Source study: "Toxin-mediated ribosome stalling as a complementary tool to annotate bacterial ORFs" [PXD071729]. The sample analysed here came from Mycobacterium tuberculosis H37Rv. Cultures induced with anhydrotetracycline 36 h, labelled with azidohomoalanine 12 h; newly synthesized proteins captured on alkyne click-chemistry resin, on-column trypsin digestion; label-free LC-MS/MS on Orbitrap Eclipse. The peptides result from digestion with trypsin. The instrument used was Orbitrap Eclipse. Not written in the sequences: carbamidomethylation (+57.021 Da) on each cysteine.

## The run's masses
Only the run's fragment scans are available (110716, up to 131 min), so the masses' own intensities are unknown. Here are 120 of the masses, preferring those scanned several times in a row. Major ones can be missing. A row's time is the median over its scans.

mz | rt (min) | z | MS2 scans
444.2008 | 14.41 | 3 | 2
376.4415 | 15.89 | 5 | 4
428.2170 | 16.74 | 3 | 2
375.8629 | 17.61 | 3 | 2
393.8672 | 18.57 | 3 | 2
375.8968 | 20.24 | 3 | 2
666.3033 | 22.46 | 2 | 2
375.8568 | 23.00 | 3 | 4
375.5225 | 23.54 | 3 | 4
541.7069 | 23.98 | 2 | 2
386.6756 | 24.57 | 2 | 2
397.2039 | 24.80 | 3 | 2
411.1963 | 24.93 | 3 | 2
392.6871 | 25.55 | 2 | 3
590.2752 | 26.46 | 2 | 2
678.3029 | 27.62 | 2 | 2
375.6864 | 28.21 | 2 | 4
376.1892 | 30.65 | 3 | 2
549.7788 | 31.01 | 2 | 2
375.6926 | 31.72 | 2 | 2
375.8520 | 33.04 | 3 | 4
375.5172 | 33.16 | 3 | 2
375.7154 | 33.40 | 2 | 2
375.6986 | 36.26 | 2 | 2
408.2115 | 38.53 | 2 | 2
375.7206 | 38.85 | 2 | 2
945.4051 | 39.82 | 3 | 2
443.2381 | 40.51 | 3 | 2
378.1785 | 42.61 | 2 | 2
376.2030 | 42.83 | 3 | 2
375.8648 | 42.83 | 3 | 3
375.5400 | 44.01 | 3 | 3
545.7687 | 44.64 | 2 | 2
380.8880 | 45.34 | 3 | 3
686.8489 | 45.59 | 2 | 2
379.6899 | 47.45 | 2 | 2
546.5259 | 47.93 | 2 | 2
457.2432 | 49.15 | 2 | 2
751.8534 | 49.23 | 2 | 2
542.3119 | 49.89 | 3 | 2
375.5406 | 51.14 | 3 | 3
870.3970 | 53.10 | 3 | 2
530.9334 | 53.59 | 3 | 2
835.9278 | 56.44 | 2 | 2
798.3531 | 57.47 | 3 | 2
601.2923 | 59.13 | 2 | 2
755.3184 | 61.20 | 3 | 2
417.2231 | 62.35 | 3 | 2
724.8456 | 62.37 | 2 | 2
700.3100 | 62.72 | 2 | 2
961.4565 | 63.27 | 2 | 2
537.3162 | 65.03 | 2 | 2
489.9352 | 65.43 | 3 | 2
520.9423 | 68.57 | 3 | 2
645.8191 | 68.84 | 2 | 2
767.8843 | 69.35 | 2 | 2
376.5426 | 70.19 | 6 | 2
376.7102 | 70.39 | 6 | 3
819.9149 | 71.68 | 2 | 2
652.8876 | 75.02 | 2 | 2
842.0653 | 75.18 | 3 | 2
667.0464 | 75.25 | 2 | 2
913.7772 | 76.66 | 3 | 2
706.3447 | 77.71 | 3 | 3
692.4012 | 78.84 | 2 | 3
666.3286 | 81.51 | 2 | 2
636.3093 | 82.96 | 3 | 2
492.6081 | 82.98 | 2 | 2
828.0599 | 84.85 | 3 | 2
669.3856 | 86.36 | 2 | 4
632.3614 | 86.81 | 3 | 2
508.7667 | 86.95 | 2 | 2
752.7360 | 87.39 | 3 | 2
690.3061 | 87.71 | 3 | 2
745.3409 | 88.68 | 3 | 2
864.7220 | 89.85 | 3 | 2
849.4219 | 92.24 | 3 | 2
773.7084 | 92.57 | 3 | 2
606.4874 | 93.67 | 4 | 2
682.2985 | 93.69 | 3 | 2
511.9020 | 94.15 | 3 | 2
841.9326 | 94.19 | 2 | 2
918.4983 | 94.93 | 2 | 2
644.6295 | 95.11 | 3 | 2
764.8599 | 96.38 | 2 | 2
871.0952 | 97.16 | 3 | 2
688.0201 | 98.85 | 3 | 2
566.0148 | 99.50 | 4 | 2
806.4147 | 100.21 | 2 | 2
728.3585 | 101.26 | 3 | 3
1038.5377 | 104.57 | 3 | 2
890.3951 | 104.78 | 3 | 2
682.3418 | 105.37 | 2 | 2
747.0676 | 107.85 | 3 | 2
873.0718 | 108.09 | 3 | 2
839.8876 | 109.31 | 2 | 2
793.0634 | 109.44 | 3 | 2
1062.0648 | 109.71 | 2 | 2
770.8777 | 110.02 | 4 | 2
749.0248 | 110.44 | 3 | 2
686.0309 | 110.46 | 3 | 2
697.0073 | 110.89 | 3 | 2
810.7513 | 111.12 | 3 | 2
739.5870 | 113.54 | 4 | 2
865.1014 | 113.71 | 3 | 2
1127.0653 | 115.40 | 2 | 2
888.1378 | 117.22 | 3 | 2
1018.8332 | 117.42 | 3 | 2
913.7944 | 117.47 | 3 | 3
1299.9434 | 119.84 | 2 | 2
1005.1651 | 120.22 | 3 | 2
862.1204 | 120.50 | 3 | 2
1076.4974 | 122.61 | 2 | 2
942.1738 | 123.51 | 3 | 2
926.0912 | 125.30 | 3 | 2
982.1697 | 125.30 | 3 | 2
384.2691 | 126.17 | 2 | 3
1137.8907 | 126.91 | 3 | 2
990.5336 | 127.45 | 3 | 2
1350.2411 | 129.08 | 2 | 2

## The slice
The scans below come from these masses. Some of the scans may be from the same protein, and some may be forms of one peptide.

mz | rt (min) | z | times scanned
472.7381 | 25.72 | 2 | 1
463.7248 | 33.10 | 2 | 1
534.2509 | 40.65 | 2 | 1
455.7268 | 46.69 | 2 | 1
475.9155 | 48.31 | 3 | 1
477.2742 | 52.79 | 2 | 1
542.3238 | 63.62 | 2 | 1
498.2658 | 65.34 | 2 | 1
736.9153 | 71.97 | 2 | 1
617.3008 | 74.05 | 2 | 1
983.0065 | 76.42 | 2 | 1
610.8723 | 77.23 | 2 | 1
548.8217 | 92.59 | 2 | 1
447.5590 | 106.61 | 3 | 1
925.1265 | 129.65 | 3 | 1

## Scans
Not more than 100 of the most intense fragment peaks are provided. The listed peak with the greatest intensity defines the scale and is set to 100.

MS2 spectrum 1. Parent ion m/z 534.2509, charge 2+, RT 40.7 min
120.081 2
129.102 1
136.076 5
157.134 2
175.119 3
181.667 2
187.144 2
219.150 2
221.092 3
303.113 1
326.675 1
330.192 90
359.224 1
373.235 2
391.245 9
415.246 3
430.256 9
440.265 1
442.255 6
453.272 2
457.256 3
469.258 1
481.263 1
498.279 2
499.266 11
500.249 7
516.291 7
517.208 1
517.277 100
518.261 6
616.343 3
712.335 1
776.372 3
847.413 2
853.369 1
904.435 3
Ion assignments: y1 (175.119) | y4 (517.277) | y5 (616.343) | y6 (776.372) | y7 (847.413) | y8 (904.435) | b2 (221.092) | y4-H2O (499.266) | y4-NH3 (500.249) | imm Y (136.076)
Call: YGACVNVER
Posterior probability: 0.99

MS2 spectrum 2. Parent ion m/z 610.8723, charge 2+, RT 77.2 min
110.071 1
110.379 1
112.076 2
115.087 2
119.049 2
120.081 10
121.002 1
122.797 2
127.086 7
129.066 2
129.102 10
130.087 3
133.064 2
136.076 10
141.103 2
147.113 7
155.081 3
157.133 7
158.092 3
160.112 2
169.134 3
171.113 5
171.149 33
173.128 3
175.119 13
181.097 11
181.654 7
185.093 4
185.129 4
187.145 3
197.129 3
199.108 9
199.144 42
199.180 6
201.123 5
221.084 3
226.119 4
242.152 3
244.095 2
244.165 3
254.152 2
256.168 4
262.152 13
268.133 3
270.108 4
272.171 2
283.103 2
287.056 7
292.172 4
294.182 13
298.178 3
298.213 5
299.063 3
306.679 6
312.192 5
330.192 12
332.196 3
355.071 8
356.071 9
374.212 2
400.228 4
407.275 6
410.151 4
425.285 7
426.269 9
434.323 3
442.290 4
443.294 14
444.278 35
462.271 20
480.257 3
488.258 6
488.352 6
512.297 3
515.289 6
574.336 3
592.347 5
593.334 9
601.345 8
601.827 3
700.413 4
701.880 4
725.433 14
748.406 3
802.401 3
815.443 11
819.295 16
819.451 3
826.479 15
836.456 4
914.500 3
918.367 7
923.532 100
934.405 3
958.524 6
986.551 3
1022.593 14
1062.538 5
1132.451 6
Ion assignments: y1 (175.119) | y2 (272.171) | y5 (515.289) | y6 2+ (306.679) | y7 (725.433) | y8 (826.479) | y9 (923.532) | y9 2+ (462.271) | y10 (1022.593) | b2 (199.144) | b3 (298.213) | y1-NH3 (158.092) | a2 (171.149) | int(PTL-H2O) (294.182) | int(VPT) (298.178) | int(PTL) (312.192)
Call: VVVPTLPTAAPR
Posterior probability: 0.99
Apparently also in the isolation window: CEREEDVVDVINQAR (3+), giving y3 (374.212) | y4 (488.258) | y5 (601.345) | y6 (700.413) | y7 (815.443) | b6 (819.295) | b7 (918.367) | b9 (1132.451)

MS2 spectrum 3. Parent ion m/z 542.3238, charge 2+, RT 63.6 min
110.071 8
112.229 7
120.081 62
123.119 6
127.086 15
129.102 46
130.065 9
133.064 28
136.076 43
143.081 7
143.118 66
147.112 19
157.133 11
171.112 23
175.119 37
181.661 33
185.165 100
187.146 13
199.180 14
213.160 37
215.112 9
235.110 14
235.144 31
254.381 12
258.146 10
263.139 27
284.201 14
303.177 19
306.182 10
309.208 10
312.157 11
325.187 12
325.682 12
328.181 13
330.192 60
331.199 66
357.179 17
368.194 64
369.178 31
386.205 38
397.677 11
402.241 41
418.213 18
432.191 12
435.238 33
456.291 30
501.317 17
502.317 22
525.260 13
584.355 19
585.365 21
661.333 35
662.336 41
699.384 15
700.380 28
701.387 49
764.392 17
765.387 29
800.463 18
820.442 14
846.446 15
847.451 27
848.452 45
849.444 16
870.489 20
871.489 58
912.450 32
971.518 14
Ion assignments: y1 (147.112) | y3 (331.199) | y4 (402.241) | y7 (701.387) | y8 (800.463) | y9 (871.489) | b2 (213.160) | b3 (284.201) | y1-H2O (129.102) | a2 (185.165) | int(AVDA) (357.179)
Call: VIAVDAIAPSK
Posterior probability: 0.99

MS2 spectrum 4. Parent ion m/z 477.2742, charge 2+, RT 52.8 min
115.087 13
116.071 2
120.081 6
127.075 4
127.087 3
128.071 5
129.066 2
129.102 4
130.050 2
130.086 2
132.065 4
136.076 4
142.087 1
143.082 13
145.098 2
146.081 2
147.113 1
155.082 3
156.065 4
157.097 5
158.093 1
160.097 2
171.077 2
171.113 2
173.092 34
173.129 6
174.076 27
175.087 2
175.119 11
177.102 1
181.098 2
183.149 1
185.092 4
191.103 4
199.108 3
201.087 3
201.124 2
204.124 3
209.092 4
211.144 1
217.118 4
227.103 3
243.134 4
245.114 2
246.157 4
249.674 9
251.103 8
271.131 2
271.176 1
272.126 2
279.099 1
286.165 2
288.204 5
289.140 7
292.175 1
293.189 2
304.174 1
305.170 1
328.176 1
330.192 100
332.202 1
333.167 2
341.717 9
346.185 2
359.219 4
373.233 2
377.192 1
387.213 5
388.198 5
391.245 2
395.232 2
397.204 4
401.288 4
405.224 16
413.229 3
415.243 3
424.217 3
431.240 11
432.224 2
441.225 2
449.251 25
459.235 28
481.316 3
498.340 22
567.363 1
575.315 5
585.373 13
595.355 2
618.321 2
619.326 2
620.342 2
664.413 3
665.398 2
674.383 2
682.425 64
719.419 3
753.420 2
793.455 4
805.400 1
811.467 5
Ion assignments: y1 (175.119) | y2 (288.204) | y3 (401.288) | y4 (498.340) | y4 2+ (249.674) | y5 (585.373) | y5 2+ (293.189) | y6 (682.425) | y6 2+ (341.717) | y7 (811.467) | b2 (143.082) | b3 (272.126) | y1-NH3 (158.093) | y2-NH3 (271.176) | y4-NH3 (481.316) | y5-H2O (567.363) | y6-H2O (664.413) | y6-NH3 (665.398) | y7-H2O (793.455) | a2 (115.087) | int(PSPL) (395.232)
Call: AAEPSPLLR
Posterior probability: 0.99

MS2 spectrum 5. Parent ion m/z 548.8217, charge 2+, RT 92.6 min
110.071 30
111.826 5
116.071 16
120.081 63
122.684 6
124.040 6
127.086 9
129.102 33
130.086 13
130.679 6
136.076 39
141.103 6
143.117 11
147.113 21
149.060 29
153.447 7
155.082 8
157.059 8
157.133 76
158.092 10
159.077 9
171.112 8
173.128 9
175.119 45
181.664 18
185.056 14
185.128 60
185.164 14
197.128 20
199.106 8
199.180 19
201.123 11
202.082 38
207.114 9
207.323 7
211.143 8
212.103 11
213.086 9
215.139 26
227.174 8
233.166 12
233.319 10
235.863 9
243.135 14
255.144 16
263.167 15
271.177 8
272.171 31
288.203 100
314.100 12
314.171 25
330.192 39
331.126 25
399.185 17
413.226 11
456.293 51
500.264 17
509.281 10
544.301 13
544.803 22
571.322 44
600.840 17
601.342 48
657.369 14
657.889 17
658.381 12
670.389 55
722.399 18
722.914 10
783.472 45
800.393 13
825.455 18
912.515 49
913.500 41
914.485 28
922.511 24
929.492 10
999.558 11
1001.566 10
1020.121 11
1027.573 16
Ion assignments: y1 (175.119) | y2 (272.171) | y4 (456.293) | y5 (571.322) | y6 (670.389) | y7 (783.472) | y8 (912.515) | b2 (185.128) | b3 (314.171) | y1-NH3 (158.092) | y2-NH3 (255.144) | a2 (157.133)
Call: ALEIVDALPR
Posterior probability: 0.99

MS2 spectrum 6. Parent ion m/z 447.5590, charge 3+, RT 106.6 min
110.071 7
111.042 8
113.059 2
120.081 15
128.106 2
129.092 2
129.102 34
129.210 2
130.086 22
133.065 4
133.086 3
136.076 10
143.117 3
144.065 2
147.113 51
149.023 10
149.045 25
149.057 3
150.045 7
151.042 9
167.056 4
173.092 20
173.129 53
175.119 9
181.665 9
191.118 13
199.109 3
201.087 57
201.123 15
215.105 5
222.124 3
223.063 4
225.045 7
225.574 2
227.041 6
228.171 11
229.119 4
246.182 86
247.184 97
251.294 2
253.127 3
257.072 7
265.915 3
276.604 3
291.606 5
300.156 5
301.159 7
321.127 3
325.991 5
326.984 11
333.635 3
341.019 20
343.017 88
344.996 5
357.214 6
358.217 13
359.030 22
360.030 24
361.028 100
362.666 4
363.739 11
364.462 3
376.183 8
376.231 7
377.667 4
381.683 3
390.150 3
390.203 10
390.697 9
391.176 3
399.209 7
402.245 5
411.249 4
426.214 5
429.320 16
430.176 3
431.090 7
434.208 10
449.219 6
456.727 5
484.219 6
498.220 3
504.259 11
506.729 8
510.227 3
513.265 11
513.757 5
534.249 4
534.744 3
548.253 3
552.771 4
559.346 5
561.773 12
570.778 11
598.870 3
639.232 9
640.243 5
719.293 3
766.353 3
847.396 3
Ion assignments: none
Call: no confident match

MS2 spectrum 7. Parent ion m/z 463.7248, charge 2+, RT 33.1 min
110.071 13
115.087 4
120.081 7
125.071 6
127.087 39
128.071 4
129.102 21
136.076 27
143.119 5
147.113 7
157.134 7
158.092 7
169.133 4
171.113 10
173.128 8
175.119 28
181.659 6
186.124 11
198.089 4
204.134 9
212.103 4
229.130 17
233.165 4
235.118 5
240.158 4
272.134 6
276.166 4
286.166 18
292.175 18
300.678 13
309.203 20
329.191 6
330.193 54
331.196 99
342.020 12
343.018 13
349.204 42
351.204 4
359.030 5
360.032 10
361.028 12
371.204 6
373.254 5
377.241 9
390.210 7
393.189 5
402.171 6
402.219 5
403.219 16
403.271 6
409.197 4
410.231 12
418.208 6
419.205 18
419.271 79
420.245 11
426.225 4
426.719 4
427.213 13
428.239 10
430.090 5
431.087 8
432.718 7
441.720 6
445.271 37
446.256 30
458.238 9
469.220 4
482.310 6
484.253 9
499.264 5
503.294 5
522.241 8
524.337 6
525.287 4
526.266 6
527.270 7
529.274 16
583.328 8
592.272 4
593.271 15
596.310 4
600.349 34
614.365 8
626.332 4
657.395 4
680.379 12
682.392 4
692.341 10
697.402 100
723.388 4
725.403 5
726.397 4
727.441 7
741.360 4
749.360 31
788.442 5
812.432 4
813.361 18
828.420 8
Ion assignments: y1 (175.119) | y3 (393.189) | y4 (522.241) | y5 (593.271) | y7 (813.361) | b2 (171.113) | y1-NH3 (158.092) | y3-CH4SO (329.191) | y4-CH4SO (458.238) | y5-CH4SO (529.274) | y6-CH4SO (692.341) | y7-CH4SO (749.360) | a2 (143.119) | imm Y (136.076)
Call: IGYAEAM[Oxidation]R
Posterior probability: 0.90

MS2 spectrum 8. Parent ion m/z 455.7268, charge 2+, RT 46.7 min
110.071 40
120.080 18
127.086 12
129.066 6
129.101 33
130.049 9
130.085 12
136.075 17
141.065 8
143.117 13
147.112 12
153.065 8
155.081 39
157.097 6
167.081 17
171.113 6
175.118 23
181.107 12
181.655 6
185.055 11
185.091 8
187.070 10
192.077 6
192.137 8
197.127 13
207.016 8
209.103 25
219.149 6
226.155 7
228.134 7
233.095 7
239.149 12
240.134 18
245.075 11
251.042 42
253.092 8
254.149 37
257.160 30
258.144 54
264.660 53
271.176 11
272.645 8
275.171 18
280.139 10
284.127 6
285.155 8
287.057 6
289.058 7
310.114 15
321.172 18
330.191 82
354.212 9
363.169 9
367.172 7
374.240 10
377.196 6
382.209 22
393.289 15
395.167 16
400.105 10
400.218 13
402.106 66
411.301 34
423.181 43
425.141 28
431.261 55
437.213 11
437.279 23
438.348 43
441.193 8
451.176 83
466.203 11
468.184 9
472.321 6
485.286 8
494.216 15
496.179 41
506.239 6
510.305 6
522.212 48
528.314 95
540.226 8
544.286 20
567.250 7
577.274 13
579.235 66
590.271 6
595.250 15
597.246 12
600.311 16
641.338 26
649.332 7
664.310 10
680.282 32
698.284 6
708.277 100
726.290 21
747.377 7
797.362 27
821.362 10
Against scan 7, this peptide measures about 16.00 Da lighter. The peaks in common include scan 7's b2 and y1. Moved by the same mass: that scan's y3 to 377.196, y4 to 506.239, y5 to 577.274, y7 to 797.362.
Ion assignments: y1 (175.118) | y3 (377.196) | y4 (506.239) | y5 (577.274) | y7 (797.362) | b2 (171.113) | y5-H2O 2+ (280.139) | a2 (143.117) | imm Y (136.075)
Call: IGYAEAMR
Posterior probability: 0.90
Apparently also in the isolation window: EMAHAGELPGVQK (3+), giving y1 (147.112) | y2 (275.171) | y3 (374.240) | y4 (431.261) | y5 (528.314) | b5 (540.226) | b6 (597.246) | b7 (726.290)

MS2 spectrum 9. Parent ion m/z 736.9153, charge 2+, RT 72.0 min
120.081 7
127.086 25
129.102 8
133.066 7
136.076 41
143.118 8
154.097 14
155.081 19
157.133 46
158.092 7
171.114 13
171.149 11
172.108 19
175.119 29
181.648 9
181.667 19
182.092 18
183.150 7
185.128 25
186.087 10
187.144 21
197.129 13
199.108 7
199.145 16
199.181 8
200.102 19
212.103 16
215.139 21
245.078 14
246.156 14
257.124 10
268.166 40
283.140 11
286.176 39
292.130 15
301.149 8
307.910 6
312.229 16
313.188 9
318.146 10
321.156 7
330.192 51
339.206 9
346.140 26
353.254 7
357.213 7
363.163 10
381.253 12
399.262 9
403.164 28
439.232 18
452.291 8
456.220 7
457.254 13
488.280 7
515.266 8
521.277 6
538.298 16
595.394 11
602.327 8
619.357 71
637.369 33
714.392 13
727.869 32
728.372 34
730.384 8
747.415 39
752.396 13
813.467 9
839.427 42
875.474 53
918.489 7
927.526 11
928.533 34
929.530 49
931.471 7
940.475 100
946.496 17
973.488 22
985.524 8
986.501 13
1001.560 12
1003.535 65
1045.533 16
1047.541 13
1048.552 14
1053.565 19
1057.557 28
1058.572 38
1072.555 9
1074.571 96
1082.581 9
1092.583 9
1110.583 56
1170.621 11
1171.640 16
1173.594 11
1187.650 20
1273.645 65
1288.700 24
Ion assignments: y1 (175.119) | y2 (246.156) | y5 (619.357) | y6 (747.415) | y7 (875.474) | y8 (1003.535) | y9 (1074.571) | y10 (1187.650) | y11 (1288.700) | b2 (185.128) | b3 (286.176) | b4 (399.262) | y1-NH3 (158.092) | y5-NH3 (602.327) | y6-NH3 (730.384) | y8-NH3 (986.501) | y10-NH3 (1170.621) | b3-H2O (268.166) | b4-H2O (381.253) | b5-H2O (452.291) | a2 (157.133) | int(LAQ) (313.188) | int(AQQQ) (456.220) | imm Y (136.076)
Call: ALTLAQQQPYLAR
Posterior probability: 0.99

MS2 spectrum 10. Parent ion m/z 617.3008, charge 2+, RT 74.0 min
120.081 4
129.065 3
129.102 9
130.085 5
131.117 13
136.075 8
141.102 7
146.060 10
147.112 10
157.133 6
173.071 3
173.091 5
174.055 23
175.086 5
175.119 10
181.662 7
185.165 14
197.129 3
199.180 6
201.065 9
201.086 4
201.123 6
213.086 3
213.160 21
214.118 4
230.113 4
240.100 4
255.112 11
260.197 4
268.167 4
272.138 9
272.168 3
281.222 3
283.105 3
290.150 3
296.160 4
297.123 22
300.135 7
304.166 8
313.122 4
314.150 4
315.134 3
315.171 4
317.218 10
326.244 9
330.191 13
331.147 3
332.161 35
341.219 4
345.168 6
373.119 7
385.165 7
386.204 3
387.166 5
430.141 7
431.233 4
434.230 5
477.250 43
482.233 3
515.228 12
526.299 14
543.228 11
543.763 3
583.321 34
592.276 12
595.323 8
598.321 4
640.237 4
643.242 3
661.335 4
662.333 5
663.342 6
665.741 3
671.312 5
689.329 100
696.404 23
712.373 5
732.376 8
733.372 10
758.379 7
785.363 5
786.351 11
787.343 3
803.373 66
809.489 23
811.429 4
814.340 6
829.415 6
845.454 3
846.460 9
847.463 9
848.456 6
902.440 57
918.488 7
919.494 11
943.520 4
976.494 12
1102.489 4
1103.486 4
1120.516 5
Ion assignments: y1 (175.119) | y4 (482.233) | y5 (595.323) | y6 (758.379) | y7 (829.415) | y8 (976.494) | y9-H2O 2+ (543.763) | b2-H2O (240.100) | b3-H2O (387.166) | a2 (230.113) | imm F (120.081) | imm Y (136.075)
Call: EQFAYLSYGR
Posterior probability: 0.70

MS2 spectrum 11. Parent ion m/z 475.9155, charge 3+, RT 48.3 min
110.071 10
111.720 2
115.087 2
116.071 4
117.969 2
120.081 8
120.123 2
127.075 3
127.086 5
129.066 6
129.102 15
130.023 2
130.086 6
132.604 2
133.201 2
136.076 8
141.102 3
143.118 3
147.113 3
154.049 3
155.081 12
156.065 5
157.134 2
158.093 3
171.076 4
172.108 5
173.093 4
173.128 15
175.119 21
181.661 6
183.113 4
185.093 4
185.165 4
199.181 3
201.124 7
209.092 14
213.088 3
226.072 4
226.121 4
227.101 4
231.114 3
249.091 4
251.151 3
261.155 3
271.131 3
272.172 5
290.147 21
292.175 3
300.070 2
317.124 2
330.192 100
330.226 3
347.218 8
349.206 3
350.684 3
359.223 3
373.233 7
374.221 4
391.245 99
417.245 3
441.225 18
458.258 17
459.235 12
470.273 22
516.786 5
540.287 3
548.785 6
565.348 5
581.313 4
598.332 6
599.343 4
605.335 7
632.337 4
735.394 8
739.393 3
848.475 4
Ion assignments: none
Call: not identified

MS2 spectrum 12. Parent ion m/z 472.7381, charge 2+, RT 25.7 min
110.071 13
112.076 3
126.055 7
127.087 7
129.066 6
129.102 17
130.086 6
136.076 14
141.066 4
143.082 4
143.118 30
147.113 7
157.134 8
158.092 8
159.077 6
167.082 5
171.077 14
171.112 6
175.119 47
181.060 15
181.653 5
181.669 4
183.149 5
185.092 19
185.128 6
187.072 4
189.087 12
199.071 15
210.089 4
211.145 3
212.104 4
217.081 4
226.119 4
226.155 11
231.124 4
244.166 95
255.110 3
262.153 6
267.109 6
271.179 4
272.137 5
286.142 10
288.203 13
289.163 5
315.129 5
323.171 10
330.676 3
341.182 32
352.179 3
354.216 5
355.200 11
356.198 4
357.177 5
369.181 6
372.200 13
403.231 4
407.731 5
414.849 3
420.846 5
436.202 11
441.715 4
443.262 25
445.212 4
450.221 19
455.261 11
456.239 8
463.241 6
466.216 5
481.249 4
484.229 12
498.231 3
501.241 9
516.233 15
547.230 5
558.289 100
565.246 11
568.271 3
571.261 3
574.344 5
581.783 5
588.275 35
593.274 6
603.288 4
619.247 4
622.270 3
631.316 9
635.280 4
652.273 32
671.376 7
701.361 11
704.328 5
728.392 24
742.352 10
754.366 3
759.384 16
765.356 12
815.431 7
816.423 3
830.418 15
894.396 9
Ion assignments: y1 (147.113) | y2 (244.166) | y4 (443.262) | y5 (558.289) | y6 (671.376) | y7 (728.392) | y8 (815.431) | b2 (217.081) | y1-H2O (129.102) | y1-NH3 (130.086) | y2-H2O (226.155) | y3-H2O (354.216) | y3-NH3 (355.200) | b2-H2O (199.071) | b4-H2O (369.181) | a2 (189.087) | int(GID) (286.142) | int(DAQ) (315.129) | int(GIDA) (357.177)
Call: ESGIDAQPK
Posterior probability: 0.99

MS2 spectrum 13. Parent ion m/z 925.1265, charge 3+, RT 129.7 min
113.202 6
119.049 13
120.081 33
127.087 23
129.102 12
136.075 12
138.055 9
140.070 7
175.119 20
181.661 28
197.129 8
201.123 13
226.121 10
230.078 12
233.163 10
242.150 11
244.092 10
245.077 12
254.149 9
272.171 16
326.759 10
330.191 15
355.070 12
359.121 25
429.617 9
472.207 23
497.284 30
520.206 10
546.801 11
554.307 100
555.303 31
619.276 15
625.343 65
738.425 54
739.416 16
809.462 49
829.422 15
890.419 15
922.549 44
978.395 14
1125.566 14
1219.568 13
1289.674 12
Ion assignments: y1 (175.119) | y2 (272.171) | y5 (497.284) | y6 (554.307) | y7 (625.343) | y8 (738.425) | y9 (809.462) | y10 (922.549) | b2 (230.078) | b3 (359.121) | b4 (472.207) | b5 (619.276) | b8 (978.395) | int(GPA) (226.121) | int(LQ) (242.150) | int(DE) (245.077) | imm F (120.081)
Call: NDELFAQCLQAGFDEILALAGGPAPR
Posterior probability: 0.99

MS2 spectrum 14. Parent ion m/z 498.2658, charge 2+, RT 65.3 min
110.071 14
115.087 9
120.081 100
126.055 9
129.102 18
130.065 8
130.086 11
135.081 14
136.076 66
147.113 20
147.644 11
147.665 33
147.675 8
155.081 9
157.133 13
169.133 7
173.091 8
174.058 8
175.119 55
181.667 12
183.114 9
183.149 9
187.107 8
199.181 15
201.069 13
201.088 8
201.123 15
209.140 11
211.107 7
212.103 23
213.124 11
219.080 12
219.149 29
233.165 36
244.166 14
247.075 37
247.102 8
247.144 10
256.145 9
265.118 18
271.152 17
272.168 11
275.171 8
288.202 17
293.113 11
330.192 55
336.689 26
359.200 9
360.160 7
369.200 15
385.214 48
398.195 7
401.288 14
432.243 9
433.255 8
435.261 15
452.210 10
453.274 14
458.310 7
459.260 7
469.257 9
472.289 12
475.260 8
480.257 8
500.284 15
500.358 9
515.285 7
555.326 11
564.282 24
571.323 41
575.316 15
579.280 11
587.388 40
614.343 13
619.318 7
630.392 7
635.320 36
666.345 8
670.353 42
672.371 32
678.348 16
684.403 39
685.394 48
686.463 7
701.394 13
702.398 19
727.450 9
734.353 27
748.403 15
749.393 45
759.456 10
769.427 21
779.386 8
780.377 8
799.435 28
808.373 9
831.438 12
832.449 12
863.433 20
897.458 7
Ion assignments: y1 (147.113) | y4 (432.243) | y5 (579.280) | y6 (678.348) | y7 (749.393) | b2 (247.144) | b5 (564.282) | y1-H2O (129.102) | y1-NH3 (130.086) | y5-CH4SO (515.285) | b5-CH4SO (500.284) | a2 (219.149) | imm F (120.081)
Call: VFAVM[Oxidation]GLDK
Posterior probability: 0.99

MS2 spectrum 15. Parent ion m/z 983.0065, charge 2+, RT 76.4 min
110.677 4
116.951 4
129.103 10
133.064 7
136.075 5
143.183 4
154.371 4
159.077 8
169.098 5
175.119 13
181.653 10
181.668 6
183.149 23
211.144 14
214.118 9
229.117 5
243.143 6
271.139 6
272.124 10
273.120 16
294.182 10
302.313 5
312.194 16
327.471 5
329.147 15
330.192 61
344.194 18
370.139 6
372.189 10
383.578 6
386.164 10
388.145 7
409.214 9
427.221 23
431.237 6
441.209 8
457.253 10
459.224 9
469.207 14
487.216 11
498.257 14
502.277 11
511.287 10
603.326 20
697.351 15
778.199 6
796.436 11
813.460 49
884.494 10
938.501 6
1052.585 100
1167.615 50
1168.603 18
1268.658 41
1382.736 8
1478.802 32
Ion assignments: y1 (175.119) | y3 (431.237) | y4 (502.277) | y5 (603.326) | y7 (813.460) | y8 (884.494) | y10 (1052.585) | y11 (1167.615) | y12 (1268.658) | y14 (1478.802) | b2 (159.077) | b4 (273.120) | b5 (372.189) | b6 (487.216) | b8 (697.351) | y7-NH3 (796.436) | b6-H2O (469.207) | a5 (344.194) | a6 (459.224) | int(AP) (169.098) | int(PL-CO) (183.149) | int(PL) (211.144) | int(GGV) (214.118) | int(GGGV) (271.139) | int(GVD) (272.124) | int(PLT-H2O) (294.182) | int(PLT) (312.194) | int(GGVD) (329.147) | int(DPLT) (427.221) | int(PLTDA) (498.257) | int(PITAQ) (511.287)
Call: TGGGVDPLTDAPAPITAQQR
Posterior probability: 0.98

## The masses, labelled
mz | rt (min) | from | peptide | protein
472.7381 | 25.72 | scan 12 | ESGIDAQPK | aspS
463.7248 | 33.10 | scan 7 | IGYAEAM[Oxidation]R | aspS
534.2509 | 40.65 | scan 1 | YGACVNVER | fadD5
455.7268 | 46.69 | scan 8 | IGYAEAMR | aspS
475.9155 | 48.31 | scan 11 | unknown | -
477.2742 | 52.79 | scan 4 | AAEPSPLLR | Rv2484c
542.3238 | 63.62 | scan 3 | VIAVDAIAPSK | Rv0501
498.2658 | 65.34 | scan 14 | VFAVM[Oxidation]GLDK | aspS
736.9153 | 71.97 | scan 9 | ALTLAQQQPYLAR | fadD5
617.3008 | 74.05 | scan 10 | EQFAYLSYGR (uncertain) | Rv0501, if the peptide is right
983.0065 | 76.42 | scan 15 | TGGGVDPLTDAPAPITAQQR | aspS
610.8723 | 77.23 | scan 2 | VVVPTLPTAAPR | Rv2484c
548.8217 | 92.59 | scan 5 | ALEIVDALPR | fadD5
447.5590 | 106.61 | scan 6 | unknown | -
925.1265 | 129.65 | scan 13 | NDELFAQCLQAGFDEILALAGGPAPR | Rv2484c

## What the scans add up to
- Scans 1, 5 and 9: 3 peptides of Probable fatty-acid-CoA ligase FadD5 (Fatty-acid-CoA synthetase) (Fatty-acid-CoA synthase) (fadD5, O07411). These scans cover residues 12-24, 505-514 and 529-537 of its 554 residues.
- Scans 2, 4 and 13: 3 peptides of Putative diacyglycerol O-acyltransferase Rv2484c (Rv2484c, P9WKB3). These scans cover residues 67-78, 241-249 and 445-470 of its 491 residues.
- Scans 7, 8, 12, 14 and 15: 4 peptides of Aspartate--tRNA(Asp/Asn) ligase (aspS, P9WFW3). These scans cover residues 272-279, 502-510, 560-579 and 581-589 of its 594 residues.